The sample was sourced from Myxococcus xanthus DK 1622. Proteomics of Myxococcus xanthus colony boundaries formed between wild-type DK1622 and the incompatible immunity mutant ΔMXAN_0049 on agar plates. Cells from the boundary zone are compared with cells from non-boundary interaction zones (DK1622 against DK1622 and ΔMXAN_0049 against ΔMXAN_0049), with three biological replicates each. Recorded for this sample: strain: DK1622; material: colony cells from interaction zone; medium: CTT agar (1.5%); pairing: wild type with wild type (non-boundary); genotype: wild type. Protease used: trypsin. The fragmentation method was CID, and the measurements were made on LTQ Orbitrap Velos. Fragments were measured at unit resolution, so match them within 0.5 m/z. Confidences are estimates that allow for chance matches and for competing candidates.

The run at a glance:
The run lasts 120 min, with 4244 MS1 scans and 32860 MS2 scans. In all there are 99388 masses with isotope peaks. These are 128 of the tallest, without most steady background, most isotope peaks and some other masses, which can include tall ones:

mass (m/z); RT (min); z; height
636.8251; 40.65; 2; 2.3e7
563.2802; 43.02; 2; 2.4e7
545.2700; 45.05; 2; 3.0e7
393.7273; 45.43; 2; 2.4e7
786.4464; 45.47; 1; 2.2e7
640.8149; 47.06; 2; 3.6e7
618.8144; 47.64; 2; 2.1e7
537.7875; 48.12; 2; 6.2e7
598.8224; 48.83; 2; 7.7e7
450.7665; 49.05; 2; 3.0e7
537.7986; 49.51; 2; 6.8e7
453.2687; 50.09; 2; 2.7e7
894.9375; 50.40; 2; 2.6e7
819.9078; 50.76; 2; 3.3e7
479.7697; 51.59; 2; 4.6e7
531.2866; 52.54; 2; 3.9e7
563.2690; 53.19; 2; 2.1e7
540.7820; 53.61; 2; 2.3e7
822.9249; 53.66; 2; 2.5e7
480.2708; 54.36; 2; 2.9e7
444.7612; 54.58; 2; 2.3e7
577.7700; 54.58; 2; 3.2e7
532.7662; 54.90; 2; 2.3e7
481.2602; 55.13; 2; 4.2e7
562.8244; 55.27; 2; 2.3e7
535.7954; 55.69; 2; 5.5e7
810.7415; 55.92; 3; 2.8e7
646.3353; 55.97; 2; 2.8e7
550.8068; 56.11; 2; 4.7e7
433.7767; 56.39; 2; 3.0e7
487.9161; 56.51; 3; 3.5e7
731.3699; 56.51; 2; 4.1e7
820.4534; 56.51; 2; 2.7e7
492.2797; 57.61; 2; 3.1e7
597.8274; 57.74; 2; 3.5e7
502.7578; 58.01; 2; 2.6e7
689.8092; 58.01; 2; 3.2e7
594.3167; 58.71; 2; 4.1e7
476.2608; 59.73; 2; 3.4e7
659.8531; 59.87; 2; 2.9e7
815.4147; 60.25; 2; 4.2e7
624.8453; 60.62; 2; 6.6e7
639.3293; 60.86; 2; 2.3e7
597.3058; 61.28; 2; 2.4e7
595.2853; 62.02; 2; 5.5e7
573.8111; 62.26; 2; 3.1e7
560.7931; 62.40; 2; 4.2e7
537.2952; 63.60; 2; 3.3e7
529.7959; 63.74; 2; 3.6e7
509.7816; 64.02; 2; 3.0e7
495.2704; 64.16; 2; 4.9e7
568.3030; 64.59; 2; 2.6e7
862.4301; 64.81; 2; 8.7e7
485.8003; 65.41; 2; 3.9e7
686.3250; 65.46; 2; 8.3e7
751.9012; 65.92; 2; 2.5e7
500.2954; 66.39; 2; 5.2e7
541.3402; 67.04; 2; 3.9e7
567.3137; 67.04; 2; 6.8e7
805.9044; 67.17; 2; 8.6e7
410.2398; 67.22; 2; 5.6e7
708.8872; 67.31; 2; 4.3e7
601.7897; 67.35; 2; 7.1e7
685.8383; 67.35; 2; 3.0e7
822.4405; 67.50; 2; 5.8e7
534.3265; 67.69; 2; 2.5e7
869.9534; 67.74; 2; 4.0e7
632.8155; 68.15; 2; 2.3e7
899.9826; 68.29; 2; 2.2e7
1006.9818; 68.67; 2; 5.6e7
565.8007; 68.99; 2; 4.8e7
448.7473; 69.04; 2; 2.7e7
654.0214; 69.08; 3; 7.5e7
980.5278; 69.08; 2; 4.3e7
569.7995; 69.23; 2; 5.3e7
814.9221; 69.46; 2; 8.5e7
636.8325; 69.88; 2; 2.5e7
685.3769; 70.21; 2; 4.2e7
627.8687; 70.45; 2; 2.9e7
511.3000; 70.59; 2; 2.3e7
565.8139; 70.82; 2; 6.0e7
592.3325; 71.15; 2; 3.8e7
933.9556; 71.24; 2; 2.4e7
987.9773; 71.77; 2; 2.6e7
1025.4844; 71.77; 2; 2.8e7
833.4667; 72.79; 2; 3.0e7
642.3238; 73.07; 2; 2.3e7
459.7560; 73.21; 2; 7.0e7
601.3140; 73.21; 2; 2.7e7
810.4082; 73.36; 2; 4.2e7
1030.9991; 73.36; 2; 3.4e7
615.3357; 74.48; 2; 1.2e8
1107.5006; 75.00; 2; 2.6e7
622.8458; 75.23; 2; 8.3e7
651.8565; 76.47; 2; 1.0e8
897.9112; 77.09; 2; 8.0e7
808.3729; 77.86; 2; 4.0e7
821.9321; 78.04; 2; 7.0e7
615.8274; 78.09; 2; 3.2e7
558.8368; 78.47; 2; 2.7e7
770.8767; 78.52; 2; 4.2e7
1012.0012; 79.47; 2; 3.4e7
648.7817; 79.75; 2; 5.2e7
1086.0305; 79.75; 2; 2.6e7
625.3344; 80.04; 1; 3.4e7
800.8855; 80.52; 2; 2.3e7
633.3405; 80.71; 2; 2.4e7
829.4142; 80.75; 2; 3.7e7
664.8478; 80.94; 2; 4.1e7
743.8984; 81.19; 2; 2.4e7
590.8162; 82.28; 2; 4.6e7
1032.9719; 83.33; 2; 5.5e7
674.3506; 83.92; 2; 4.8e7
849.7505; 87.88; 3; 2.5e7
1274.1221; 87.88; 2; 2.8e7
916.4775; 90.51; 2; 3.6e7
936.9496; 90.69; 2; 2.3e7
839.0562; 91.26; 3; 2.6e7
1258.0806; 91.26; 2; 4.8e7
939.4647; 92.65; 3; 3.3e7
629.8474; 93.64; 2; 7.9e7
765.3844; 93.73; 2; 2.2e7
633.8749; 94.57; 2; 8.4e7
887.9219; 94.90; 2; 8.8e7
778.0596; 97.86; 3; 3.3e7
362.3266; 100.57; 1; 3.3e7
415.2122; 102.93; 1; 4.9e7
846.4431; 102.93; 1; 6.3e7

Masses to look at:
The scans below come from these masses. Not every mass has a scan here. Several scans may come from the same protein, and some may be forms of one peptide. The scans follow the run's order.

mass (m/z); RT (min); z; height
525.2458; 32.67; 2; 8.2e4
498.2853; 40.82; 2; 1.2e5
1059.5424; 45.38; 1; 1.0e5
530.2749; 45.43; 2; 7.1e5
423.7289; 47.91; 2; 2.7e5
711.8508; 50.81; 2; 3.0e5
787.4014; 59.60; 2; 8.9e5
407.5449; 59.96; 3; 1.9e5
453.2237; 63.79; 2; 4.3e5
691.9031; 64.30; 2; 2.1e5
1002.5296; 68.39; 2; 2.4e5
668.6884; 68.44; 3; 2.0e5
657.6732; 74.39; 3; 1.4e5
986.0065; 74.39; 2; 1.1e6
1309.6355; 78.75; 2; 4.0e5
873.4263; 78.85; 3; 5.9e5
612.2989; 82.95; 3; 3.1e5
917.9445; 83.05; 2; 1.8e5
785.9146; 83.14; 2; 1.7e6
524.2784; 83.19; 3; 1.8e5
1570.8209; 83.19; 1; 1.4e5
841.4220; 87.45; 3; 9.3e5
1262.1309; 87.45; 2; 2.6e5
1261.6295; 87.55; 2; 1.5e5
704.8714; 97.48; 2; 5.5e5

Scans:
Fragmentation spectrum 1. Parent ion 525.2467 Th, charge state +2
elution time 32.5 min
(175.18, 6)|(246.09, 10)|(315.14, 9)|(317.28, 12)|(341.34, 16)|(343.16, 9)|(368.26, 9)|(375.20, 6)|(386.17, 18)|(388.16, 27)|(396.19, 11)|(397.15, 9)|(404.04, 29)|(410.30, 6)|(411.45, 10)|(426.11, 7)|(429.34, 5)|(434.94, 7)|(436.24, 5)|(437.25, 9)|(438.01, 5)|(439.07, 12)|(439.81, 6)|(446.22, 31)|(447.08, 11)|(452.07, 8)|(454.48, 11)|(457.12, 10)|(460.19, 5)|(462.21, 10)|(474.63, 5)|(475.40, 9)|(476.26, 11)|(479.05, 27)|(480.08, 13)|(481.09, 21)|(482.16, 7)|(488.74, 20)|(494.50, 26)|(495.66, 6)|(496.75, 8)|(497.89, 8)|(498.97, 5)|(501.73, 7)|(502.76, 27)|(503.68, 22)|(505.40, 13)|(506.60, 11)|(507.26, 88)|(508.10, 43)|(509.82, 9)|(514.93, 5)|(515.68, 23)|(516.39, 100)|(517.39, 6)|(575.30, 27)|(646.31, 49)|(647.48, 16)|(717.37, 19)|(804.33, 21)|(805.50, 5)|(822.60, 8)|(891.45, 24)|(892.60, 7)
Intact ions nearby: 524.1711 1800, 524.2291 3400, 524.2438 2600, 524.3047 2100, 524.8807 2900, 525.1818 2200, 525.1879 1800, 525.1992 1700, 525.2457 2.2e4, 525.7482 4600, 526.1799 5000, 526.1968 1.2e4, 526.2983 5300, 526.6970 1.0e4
Top candidate: SASSAAEEAAR - 99%
Source protein: Protein translocase subunit SecA (secA, Q1D1H8)
Matched peaks:
175.18 → y1
246.09 → b3 or y2
315.14 → b4-H2O
317.28 → y3
386.17 → b5-H2O
404.04 → b5
446.22 → y4
447.08 → y4 M+1
457.12 → b6-H2O
516.39 → precursor-H2O^2+
575.30 → y5
646.31 → y6
647.48 → y6 M+1
717.37 → y7
804.33 → y8 or b9
891.45 → y9
892.60 → y9 M+1

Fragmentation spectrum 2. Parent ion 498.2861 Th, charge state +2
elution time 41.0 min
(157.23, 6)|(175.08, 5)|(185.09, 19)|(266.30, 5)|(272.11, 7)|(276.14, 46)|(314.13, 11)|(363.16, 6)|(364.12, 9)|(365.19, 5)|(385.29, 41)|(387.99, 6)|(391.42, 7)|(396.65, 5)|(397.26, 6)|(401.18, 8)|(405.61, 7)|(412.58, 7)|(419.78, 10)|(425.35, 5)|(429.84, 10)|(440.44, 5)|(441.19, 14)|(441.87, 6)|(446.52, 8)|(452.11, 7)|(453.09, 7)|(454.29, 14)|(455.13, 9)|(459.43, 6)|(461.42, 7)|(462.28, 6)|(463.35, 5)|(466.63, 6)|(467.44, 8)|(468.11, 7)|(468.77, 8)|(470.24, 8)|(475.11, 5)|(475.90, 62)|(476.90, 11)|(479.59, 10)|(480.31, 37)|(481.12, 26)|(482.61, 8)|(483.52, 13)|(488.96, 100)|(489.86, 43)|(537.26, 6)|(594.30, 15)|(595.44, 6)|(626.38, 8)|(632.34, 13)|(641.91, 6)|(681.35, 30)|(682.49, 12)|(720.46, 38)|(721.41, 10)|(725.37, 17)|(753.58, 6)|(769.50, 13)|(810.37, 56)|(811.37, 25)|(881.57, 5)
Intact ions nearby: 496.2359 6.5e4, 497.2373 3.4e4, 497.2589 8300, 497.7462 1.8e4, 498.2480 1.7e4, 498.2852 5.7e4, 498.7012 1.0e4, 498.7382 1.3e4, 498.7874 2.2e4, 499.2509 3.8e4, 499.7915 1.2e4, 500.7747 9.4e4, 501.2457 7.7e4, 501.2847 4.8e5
Top candidate: IIHQLDTR - 99%
Source protein: General secretion pathway protein D (gspD, Q1D9E0)
Matched peaks:
175.08 → y1
276.14 → y2
364.12 → b3
385.29 → y6^2+
441.87 → y7^2+
488.96 → precursor-H2O^2+
632.34 → y5
720.46 → b6
721.41 → b6 M+1
769.50 → y6

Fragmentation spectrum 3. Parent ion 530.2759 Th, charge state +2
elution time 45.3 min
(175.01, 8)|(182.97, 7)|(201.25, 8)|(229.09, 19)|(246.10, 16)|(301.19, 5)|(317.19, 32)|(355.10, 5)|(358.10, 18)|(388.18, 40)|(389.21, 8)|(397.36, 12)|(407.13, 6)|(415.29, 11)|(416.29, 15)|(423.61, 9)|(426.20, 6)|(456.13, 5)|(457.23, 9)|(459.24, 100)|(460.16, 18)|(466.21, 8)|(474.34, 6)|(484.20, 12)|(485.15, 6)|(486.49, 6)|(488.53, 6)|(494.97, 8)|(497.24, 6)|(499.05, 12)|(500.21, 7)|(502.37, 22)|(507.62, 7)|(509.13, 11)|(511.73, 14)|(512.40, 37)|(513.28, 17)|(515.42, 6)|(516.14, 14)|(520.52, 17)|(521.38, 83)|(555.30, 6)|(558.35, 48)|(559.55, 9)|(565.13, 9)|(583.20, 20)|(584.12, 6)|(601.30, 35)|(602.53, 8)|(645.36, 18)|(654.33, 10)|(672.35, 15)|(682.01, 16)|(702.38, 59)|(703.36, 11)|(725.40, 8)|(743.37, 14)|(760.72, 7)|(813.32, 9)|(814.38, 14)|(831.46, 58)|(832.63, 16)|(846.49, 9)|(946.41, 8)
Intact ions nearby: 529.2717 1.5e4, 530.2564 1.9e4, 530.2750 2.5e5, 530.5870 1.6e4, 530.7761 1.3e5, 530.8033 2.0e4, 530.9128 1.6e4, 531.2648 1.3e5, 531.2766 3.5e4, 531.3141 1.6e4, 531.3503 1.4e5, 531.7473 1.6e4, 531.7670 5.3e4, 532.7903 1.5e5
Top candidate: LDEGSVAAAAR - 99%
Source protein: Protein translocase subunit SecA (secA, Q1D1H8)
Matched peaks:
175.01 → y1
201.25 → a2
229.09 → b2
246.10 → y2
317.19 → y3
358.10 → b3
388.18 → y4
389.21 → y4 M+1
415.29 → b4
416.29 → y9^2+
459.24 → y5
460.16 → y5 M+1
484.20 → b5-H2O
521.38 → precursor-H2O^2+
558.35 → y6
583.20 → b6-H2O
584.12 → b6-H2O M+1
601.30 → b6
645.36 → y7
654.33 → b7-H2O
672.35 → b7
702.38 → y8
703.36 → y8 M+1
725.40 → b8-H2O
743.37 → b8
814.38 → b9
831.46 → y9
832.63 → y9 M+1
946.41 → y10

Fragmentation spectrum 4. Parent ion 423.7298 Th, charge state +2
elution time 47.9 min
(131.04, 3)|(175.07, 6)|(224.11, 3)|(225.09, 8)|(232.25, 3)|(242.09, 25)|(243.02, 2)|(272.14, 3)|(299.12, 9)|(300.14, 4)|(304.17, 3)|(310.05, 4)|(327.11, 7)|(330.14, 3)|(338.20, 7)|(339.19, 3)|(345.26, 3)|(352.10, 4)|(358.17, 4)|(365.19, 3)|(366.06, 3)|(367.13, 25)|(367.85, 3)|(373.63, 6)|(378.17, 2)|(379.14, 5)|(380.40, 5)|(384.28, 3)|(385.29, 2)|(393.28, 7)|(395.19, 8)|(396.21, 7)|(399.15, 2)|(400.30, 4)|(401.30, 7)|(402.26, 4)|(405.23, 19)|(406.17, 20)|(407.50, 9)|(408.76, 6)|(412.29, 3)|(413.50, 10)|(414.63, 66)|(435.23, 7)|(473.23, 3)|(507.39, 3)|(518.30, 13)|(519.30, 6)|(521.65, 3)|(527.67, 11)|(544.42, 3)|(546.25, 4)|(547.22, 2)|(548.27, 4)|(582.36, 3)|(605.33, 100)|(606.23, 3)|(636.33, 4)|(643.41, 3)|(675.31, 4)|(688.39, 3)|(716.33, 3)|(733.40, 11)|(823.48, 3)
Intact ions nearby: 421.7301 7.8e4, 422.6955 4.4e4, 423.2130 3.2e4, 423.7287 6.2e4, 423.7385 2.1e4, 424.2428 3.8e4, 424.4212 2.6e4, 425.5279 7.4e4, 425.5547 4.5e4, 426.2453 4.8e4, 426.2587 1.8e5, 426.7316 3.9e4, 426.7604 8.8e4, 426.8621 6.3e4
Top candidate: IQGLMER - 95%
Source protein: Protein translocase subunit SecA (secA, Q1D1H8)
Matched peaks:
175.07 → y1
224.11 → b2-H2O
225.09 → b2-NH3
242.09 → b2
299.12 → b3
304.17 → y2
367.13 → y6^2+
384.28 → a4
395.19 → b4-NH3
412.29 → b4
414.63 → precursor-H2O^2+
435.23 → y3
548.27 → y4
605.33 → y5
606.23 → y5 M+1
716.33 → y6-NH3
733.40 → y6

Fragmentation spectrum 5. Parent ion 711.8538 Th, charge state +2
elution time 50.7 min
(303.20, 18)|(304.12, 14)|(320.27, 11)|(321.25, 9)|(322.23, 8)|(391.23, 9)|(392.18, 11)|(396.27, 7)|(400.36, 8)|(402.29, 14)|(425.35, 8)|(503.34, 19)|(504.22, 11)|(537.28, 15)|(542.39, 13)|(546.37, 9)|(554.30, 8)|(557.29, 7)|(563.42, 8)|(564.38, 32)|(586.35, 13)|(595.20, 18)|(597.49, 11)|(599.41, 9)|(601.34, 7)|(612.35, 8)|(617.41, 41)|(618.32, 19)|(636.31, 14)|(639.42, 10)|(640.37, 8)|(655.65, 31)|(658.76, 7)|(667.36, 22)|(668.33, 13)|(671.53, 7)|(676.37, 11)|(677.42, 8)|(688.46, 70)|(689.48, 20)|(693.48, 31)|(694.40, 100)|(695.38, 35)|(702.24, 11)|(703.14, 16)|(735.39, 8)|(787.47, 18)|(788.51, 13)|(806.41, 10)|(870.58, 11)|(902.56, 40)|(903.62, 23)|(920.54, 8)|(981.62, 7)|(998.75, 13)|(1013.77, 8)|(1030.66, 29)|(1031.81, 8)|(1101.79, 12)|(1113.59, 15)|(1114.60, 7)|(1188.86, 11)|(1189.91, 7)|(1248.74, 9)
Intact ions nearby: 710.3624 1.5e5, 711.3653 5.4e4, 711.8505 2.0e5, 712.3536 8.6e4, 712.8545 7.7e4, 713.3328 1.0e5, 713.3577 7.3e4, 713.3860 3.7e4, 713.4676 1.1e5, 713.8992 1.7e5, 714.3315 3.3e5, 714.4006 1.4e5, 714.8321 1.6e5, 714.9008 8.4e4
Top candidate: YASAQDVANTVQR - 99%
Source protein: General secretion pathway protein D (gspD, Q1D9E0)
Matched peaks:
303.20 → y2
402.29 → y3
503.34 → y4
599.41 → y5-H2O
617.41 → y5
636.31 → b6
671.53 → y6-NH3
688.46 → y6
689.48 → y6 M+1
703.14 → precursor-H2O^2+
735.39 → b7
787.47 → y7
806.41 → b8
902.56 → y8
903.62 → y8 M+1
920.54 → b9
1030.66 → y9
1031.81 → y9 M+1
1248.74 → b12

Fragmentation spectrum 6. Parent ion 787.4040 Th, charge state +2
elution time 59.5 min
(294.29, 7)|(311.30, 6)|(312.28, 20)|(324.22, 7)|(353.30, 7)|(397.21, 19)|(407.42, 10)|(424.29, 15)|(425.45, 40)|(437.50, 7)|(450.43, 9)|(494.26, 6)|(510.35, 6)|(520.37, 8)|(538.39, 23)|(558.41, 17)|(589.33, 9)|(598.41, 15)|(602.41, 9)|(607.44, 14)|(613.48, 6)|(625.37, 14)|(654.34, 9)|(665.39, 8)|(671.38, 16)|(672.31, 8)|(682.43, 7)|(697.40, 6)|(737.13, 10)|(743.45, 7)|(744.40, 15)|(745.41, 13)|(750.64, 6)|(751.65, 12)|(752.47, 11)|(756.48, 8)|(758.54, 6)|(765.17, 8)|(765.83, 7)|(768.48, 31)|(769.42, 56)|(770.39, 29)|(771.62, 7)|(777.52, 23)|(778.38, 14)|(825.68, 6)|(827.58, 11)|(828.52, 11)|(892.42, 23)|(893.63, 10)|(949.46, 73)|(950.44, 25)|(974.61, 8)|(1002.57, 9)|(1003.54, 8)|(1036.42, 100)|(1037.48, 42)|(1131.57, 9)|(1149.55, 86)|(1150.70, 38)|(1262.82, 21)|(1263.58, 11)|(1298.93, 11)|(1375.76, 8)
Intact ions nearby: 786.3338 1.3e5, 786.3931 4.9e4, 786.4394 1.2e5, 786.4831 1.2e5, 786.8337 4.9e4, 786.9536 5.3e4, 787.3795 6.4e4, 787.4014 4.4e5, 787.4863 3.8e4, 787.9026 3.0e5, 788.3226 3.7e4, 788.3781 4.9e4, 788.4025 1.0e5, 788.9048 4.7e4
Top candidate: TPLIISGPTEDSTDK - 99%
Source protein: Protein translocase subunit SecA (secA, Q1D1H8)
Matched peaks:
294.29 → b3-H2O
312.28 → b3
407.42 → b4-H2O
425.45 → b4
510.35 → a5
520.37 → b5-H2O
538.39 → b5
607.44 → b6-H2O
625.37 → b6
665.39 → b7-NH3
682.43 → b7
737.13 → y14^2+
892.42 → y8
949.46 → y9
950.44 → y9 M+1
1036.42 → y10
1037.48 → y10 M+1
1131.57 → y11-H2O
1149.55 → y11
1150.70 → y11 M+1
1375.76 → y13

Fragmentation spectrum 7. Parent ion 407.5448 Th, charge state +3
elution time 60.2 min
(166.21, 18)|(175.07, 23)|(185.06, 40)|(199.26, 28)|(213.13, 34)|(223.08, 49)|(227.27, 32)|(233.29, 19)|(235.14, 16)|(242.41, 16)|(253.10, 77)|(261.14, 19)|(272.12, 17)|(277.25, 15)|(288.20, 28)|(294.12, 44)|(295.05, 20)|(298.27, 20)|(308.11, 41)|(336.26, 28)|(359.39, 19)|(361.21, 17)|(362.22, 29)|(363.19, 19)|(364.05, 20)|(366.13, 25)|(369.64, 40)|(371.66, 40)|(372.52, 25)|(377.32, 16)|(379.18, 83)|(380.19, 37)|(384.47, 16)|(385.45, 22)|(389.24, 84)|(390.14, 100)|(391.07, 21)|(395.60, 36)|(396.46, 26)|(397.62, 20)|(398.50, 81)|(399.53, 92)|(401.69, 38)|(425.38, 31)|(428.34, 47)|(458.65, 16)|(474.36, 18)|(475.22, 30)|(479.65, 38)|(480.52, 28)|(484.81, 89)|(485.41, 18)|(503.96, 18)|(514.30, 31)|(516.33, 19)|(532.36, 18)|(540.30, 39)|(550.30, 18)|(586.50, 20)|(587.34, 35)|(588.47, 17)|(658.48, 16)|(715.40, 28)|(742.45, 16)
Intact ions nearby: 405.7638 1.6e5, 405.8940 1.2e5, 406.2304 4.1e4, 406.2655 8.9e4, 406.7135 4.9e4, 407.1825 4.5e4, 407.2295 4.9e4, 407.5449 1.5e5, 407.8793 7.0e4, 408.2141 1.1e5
Top candidate: DHLLAMDHLR - 99%
Source protein: Protein translocase subunit SecA (secA, Q1D1H8)
Matched peaks:
175.07 → y1
235.14 → b2-H2O
253.10 → b2
288.20 → y2
336.26 → y5^2+
366.13 → b3
371.66 → y6^2+
401.69 → precursor-H2O^3+
425.38 → y3
428.34 → y7^2+
484.81 → y8^2+
540.30 → y4
550.30 → b5
742.45 → y6

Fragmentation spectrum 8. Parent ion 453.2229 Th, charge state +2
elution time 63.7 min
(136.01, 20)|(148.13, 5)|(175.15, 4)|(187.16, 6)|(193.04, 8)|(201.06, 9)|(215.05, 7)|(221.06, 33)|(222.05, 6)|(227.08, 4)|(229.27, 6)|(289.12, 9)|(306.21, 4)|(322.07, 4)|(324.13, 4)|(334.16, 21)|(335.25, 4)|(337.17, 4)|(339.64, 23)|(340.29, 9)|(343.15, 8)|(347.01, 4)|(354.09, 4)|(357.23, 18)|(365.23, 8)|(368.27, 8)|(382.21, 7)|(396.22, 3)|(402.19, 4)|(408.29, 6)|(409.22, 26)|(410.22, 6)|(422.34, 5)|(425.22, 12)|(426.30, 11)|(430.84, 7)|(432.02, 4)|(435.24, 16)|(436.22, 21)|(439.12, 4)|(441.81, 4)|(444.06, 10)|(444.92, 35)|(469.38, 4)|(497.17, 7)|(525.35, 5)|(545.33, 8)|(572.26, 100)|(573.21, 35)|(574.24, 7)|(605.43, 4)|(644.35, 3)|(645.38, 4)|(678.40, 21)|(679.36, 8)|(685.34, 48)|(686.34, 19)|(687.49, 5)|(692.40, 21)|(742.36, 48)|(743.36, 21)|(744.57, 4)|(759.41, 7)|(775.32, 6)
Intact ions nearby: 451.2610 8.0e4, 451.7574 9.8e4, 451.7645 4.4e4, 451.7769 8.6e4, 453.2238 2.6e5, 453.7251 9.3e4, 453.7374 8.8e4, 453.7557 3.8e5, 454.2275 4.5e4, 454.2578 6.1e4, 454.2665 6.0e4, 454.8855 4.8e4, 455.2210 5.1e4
Top candidate: YGIYFDK - 99%
Source protein: General secretion pathway protein D (gspD, Q1D9E0)
Matched peaks:
193.04 → a2
221.06 → b2
306.21 → a3
334.16 → b3
409.22 → y3
410.22 → y3 M+1
444.06 → precursor-H2O^2+
497.17 → b4
572.26 → y4
573.21 → y4 M+1
644.35 → b5
685.34 → y5
686.34 → y5 M+1
742.36 → y6
743.36 → y6 M+1
759.41 → b6

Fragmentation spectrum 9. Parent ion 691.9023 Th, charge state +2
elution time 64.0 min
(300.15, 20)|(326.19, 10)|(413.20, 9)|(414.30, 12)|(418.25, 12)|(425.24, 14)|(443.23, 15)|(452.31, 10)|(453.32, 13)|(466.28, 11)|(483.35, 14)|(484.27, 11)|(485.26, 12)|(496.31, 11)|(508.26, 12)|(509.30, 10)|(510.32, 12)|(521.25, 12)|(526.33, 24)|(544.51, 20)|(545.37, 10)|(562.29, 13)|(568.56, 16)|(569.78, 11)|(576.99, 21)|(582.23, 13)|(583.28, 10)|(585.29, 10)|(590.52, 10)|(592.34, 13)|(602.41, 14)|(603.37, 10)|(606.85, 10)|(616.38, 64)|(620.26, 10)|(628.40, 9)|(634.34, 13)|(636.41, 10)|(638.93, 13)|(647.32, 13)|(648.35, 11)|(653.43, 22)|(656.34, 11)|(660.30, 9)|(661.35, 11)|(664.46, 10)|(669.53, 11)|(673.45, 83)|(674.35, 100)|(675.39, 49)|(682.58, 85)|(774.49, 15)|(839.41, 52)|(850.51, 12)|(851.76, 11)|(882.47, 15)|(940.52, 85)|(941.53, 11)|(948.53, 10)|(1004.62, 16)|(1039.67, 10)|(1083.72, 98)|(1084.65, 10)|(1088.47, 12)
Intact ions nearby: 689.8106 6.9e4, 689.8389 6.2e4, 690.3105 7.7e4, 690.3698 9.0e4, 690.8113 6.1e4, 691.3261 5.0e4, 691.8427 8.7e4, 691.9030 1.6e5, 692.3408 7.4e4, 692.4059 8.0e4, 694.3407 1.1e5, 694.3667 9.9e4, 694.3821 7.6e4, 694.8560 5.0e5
Top candidate: NGQPVLVGTVSIAK - 90%
Source protein: Protein translocase subunit SecA (secA, Q1D1H8)
Matched peaks:
300.15 → b3
418.25 → y4
496.31 → b5
592.34 → b6-NH3
675.39 → y7
682.58 → precursor-H2O^2+
774.49 → y8
948.53 → b10-NH3
1083.72 → y11
1084.65 → y11 M+1

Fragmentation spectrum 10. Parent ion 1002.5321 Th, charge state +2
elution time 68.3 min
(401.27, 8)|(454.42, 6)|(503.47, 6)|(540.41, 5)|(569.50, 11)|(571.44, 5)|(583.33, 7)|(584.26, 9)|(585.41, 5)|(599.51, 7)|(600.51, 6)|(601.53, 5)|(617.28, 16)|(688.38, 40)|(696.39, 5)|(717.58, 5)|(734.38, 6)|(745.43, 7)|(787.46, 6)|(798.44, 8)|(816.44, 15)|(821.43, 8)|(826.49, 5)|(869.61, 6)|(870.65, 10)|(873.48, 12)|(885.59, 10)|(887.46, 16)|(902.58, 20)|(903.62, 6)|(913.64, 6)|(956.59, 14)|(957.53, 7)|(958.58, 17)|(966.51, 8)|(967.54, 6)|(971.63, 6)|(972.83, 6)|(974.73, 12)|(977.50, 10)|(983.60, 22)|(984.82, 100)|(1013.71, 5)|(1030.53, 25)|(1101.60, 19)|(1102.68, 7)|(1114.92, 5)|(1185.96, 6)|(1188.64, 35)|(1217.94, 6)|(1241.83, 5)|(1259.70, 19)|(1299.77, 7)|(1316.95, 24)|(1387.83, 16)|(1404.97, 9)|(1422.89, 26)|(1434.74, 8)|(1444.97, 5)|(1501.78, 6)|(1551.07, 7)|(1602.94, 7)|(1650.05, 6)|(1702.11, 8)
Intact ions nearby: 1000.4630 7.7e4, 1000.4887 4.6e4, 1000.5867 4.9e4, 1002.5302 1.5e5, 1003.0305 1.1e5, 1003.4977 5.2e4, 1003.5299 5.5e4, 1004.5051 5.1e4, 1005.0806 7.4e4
Against scan 5, this peptide measures about 581.36 Da heavier. Recurring here: that scan's y4, y5, y6, y7, y8 and y9. Shifted by that mass: scan 5's b7 to 1316.95 (b12 here), b8 to 1387.83 (b13 here), b9 to 1501.78 (b14 here).
Top candidate: IIQVQYASAQDVANTVQR - 99%
Source protein: General secretion pathway protein D (gspD, Q1D9E0)
Matched peaks:
454.42 → b4
503.47 → y4
599.51 → y5-H2O
617.28 → y5
688.38 → y6
717.58 → a6
745.43 → b6
787.46 → y7
798.44 → b7-H2O
816.44 → b7
885.59 → b8-H2O or y8-NH3
902.58 → y8
956.59 → b9-H2O
974.73 → b9
1030.53 → y9
1101.60 → y10
1188.64 → y11
1241.83 → y12-H2O
1259.70 → y12
1299.77 → b12-NH3
1316.95 → b12
1387.83 → b13
1422.89 → y13
1501.78 → b14
1602.94 → b15
1650.05 → y15
1702.11 → b16

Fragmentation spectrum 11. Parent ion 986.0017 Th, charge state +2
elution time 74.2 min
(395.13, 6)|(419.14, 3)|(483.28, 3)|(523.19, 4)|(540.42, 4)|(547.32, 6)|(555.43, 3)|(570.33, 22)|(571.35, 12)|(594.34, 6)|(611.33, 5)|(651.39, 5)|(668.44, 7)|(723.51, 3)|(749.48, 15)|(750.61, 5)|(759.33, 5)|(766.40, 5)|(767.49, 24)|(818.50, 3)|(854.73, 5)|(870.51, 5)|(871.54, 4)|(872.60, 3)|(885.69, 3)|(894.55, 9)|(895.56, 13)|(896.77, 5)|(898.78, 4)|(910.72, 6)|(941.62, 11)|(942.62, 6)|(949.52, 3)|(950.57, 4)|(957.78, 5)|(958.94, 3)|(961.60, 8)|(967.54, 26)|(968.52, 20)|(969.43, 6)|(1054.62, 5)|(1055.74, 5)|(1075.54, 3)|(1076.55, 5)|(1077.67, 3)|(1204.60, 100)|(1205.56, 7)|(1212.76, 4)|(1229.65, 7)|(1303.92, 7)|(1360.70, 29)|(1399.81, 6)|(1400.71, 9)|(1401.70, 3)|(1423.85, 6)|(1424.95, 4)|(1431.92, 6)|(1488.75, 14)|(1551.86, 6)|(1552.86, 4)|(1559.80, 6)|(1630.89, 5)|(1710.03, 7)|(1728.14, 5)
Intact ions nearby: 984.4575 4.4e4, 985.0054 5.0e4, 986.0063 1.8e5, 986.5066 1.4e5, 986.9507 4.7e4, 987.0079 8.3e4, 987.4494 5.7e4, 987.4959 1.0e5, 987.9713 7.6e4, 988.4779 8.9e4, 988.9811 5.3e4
Top candidate: QVLAAGAGVPLVEYDEDPK - 99%
Source protein: Protein translocase subunit SecA (secA, Q1D1H8)
Matched peaks:
483.28 → b5
540.42 → b6
594.34 → b7-NH3
611.33 → b7
651.39 → b8-NH3
668.44 → b8
749.48 → b9-H2O
750.61 → b9-H2O M+1
766.40 → y6
767.49 → b9
895.56 → y7
1076.55 → b12
1077.67 → b12 M+1
1204.60 → y10
1205.56 → y10 M+1
1360.70 → y12
1488.75 → y14
1559.80 → y15
1630.89 → y16
1710.03 → b17-H2O

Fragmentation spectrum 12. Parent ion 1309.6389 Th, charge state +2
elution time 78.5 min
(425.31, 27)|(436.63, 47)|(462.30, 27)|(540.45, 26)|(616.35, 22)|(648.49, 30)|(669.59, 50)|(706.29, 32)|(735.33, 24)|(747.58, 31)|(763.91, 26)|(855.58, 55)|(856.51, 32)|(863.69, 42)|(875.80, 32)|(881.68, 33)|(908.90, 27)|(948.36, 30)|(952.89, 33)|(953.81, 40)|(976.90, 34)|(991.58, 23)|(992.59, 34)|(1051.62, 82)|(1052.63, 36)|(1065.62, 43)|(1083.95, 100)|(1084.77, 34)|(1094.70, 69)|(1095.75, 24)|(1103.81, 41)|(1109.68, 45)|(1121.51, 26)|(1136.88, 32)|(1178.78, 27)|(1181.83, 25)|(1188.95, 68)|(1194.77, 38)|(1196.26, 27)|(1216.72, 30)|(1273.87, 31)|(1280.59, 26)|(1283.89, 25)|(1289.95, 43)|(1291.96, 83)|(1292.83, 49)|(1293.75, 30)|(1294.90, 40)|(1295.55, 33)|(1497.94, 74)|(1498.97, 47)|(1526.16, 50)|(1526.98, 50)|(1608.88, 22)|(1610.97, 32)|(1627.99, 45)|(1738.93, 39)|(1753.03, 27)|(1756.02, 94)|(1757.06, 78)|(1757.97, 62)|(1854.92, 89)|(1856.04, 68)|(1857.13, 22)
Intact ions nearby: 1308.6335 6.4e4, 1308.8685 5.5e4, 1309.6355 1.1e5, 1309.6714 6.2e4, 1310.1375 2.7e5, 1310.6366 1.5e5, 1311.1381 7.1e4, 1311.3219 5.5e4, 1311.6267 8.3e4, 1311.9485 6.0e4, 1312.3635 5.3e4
Top candidate: QNPIPTIVEEGEPYTTNEQMVTK - 90%
Source protein: General secretion pathway protein D (gspD, Q1D9E0)
Matched peaks:
425.31 → a4
735.33 → y6
747.58 → b7-NH3
863.69 → b8
992.59 → b9
1051.62 → y9
1052.63 → y9 M+1
1083.95 → y19^2+
1103.81 → b10-H2O
1121.51 → b10
1178.78 → b11
1188.95 → y21^2+
1497.94 → y13
1498.97 → y13 M+1
1608.88 → y14-H2O
1753.03 → b16-NH3
1756.02 → y15
1757.06 → y15 M+1
1854.92 → y16
1856.04 → y16 M+1

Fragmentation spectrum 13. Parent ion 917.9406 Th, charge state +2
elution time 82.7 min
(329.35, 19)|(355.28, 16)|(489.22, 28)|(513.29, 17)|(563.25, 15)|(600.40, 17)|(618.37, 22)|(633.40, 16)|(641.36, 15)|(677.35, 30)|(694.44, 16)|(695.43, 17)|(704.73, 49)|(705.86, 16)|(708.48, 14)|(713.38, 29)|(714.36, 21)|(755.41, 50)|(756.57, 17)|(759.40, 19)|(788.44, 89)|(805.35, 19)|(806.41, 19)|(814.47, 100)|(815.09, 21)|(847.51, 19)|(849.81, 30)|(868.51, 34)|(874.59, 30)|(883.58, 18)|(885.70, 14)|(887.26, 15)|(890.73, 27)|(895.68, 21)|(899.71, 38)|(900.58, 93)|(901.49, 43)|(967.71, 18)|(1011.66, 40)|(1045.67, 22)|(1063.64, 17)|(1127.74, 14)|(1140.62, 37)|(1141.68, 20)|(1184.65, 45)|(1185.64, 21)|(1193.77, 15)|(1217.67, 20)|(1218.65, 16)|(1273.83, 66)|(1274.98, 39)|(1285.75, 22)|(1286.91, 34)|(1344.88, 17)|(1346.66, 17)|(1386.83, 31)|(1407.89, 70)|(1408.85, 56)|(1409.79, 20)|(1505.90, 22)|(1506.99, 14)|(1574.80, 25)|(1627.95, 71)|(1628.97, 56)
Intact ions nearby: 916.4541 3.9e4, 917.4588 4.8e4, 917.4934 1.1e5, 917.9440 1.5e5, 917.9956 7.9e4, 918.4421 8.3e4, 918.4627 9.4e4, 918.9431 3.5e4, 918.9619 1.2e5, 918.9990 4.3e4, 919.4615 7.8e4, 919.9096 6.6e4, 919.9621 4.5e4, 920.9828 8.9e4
Top candidate: FLGMTTGC(+57.02)VLHELNDK - 99%
Source protein: Protein translocase subunit SecA (secA, Q1D1H8)
Matched peaks:
489.22 → y4
618.37 → y5
633.40 → b6-H2O
708.48 → b7
755.41 → y6
756.57 → y6 M+1
759.40 → y13^2+
868.51 → y7 or b8
967.71 → y8
1127.74 → y9
1184.65 → y10
1185.64 → y10 M+1
1217.67 → b11
1218.65 → b11 M+1
1285.75 → y11
1346.66 → b12
1386.83 → y12
1574.80 → y14

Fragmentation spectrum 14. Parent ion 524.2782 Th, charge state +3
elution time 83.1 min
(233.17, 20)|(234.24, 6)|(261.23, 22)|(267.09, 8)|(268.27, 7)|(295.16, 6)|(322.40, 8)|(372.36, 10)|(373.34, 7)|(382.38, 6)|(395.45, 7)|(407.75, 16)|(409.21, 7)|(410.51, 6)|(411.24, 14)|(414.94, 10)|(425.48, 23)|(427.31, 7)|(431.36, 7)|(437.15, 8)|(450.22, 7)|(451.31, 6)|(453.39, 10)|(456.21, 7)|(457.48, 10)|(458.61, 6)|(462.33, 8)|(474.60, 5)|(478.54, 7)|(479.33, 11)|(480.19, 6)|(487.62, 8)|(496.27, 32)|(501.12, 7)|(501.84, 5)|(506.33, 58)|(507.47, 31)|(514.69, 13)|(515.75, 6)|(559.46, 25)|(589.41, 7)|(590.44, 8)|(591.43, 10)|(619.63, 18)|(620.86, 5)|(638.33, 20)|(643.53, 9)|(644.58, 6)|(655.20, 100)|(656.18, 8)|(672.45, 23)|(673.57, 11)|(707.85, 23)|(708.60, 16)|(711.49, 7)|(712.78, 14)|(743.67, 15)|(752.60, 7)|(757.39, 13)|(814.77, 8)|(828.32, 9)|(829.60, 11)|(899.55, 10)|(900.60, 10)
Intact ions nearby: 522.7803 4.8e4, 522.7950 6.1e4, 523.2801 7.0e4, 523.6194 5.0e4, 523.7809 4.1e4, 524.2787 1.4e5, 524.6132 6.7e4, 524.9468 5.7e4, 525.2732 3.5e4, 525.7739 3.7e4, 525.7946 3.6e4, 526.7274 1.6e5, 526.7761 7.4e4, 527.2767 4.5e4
Top candidate: GVEGWDIAALQQGVK - 99%
Source protein: Protein translocase subunit SecA (secA, Q1D1H8)
Matched peaks:
372.36 → y7^2+
407.75 → y8^2+
414.94 → b8^2+
431.36 → y4
506.33 → b10^2+
559.46 → y5
643.53 → y12^2+
672.45 → y6
673.57 → y6 M+1
707.85 → y13^2+
743.67 → y7
757.39 → b7 or y14^2+
828.32 → b8
899.55 → b9

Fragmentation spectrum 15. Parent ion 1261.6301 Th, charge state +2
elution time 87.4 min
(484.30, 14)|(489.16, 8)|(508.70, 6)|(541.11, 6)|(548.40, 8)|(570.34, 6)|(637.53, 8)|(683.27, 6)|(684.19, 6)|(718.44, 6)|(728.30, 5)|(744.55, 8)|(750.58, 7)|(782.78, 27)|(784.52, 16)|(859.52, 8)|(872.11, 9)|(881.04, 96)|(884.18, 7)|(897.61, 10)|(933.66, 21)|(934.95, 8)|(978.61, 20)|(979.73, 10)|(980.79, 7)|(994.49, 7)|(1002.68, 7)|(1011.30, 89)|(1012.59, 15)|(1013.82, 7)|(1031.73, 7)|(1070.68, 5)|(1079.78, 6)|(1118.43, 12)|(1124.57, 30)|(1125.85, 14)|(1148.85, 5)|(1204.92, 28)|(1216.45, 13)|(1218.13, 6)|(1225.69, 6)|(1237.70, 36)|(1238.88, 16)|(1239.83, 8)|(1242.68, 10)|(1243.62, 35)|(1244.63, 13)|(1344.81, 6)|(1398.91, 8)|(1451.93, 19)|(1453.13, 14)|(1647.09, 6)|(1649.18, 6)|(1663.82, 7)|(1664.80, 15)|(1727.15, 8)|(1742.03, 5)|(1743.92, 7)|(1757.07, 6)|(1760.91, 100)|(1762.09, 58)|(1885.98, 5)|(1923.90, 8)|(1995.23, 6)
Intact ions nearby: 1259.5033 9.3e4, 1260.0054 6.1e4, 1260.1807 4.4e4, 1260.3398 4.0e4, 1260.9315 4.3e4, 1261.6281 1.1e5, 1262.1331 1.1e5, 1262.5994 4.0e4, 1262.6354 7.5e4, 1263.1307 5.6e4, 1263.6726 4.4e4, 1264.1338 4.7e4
Top candidate: DGDTIPYPPDTIIINDVGSNIHR - 99%
Source protein: General secretion pathway protein D (gspD, Q1D9E0)
Matched peaks:
484.30 → b5-H2O
683.27 → y6
744.55 → b7-H2O
859.52 → b8
872.11 → y16-H2O^2+
881.04 → y16^2+
897.61 → y8
994.49 → y9-NH3
1011.30 → y18^2+ or y9
1118.43 → y20^2+
1124.57 → y10
1237.70 → y11
1238.88 → y11 M+1
1398.91 → b13
1451.93 → y13
1453.13 → y13 M+1
1663.82 → y15
1743.92 → y16-NH3
1760.91 → y16
1762.09 → y16 M+1
1923.90 → y17

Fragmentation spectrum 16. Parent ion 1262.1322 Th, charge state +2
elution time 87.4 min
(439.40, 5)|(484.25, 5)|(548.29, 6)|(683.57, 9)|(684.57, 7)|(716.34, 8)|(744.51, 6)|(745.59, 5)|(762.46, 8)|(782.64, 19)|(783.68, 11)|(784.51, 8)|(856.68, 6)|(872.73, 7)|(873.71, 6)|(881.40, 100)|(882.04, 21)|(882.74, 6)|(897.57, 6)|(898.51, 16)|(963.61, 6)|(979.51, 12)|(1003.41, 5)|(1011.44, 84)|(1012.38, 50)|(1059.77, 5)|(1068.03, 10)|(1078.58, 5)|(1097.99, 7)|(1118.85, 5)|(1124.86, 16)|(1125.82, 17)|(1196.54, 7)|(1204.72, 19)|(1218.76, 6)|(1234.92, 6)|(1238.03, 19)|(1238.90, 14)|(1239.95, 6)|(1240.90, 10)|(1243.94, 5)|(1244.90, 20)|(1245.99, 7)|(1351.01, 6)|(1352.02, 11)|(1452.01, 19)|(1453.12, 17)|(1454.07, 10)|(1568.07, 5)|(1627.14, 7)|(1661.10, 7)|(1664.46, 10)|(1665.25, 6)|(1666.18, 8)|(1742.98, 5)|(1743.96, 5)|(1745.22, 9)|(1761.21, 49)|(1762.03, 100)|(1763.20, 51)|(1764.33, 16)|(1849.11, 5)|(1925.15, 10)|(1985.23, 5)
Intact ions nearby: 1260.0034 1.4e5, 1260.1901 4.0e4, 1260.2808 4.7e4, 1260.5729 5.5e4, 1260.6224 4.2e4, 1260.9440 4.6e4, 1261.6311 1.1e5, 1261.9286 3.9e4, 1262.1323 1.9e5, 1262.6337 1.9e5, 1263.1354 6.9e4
Against scan 15, the neutral mass is about 1.00 Da heavier. Recurring here: scan 15's y6, y8, y16^2+ and y20^2+.
Top candidate: DGDTIPYPPDTIIIN(+0.98)DVGSNIHR - 80% or DGDTIPYPPDTIIINDVGSN(+0.98)IHR - 15%
Localization is not certain.
Source protein: General secretion pathway protein D (gspD, Q1D9E0)
Matched peaks (first sequence):
484.25 → b5-H2O
683.57 → y6
744.51 → b7-H2O
762.46 → b7
782.64 → y7
783.68 → y7 M+1
872.73 → y16-H2O^2+
881.40 → y16^2+
897.57 → y8
1011.44 → y18^2+
1118.85 → y20^2+
1125.82 → y10
1204.72 → y22^2+
1352.02 → y12
1568.07 → y14
1627.14 → b15
1745.22 → y16-NH3
1762.03 → y16
1763.20 → y16 M+1
1925.15 → y17
1985.23 → b19

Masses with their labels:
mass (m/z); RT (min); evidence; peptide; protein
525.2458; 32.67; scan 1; SASSAAEEAAR; secA
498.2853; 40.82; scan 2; IIHQLDTR; gspD
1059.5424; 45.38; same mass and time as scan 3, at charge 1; LDEGSVAAAAR; secA
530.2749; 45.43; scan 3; LDEGSVAAAAR; secA
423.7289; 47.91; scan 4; IQGLMER; secA
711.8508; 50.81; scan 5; YASAQDVANTVQR; gspD
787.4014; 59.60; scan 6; TPLIISGPTEDSTDK; secA
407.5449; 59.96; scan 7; DHLLAMDHLR; secA
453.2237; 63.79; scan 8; YGIYFDK; gspD
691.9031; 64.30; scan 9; NGQPVLVGTVSIAK; secA
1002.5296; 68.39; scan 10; IIQVQYASAQDVANTVQR; gspD
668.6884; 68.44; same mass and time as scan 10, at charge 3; IIQVQYASAQDVANTVQR; gspD
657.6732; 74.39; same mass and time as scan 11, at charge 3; QVLAAGAGVPLVEYDEDPK; secA
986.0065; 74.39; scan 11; QVLAAGAGVPLVEYDEDPK; secA
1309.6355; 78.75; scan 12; QNPIPTIVEEGEPYTTNEQMVTK; gspD
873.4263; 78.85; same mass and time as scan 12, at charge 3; QNPIPTIVEEGEPYTTNEQMVTK; gspD
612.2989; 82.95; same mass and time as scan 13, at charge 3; FLGMTTGC(+57.02)VLHELNDK; secA
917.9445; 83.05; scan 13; FLGMTTGC(+57.02)VLHELNDK; secA
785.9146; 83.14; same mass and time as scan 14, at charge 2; GVEGWDIAALQQGVK; secA
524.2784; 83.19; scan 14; GVEGWDIAALQQGVK; secA
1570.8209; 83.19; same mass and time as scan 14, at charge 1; GVEGWDIAALQQGVK; secA
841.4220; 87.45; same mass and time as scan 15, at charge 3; DGDTIPYPPDTIIINDVGSNIHR; gspD
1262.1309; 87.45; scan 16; DGDTIPYPPDTIIIN(+0.98)DVGSNIHR (site uncertain); gspD
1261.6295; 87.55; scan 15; DGDTIPYPPDTIIINDVGSNIHR; gspD
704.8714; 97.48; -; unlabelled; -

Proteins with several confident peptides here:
- Scans 1, 3, 4, 6, 7, 9, 11, 13 and 14: 9 peptides of Protein translocase subunit SecA (secA, Q1D1H8). These scans cover residues 149-164, 221-235, 430-443, 614-620, 676-694, 734-748, 807-816, 863-873 and 896-906 of its 940 residues.
- Scans 2, 5, 8, 10, 12, 15 and 16: 6 peptides of General secretion pathway protein D (gspD, Q1D9E0). These scans cover residues 68-74, 151-173, 196-218, 222-229 and 237-254 of its 863 residues.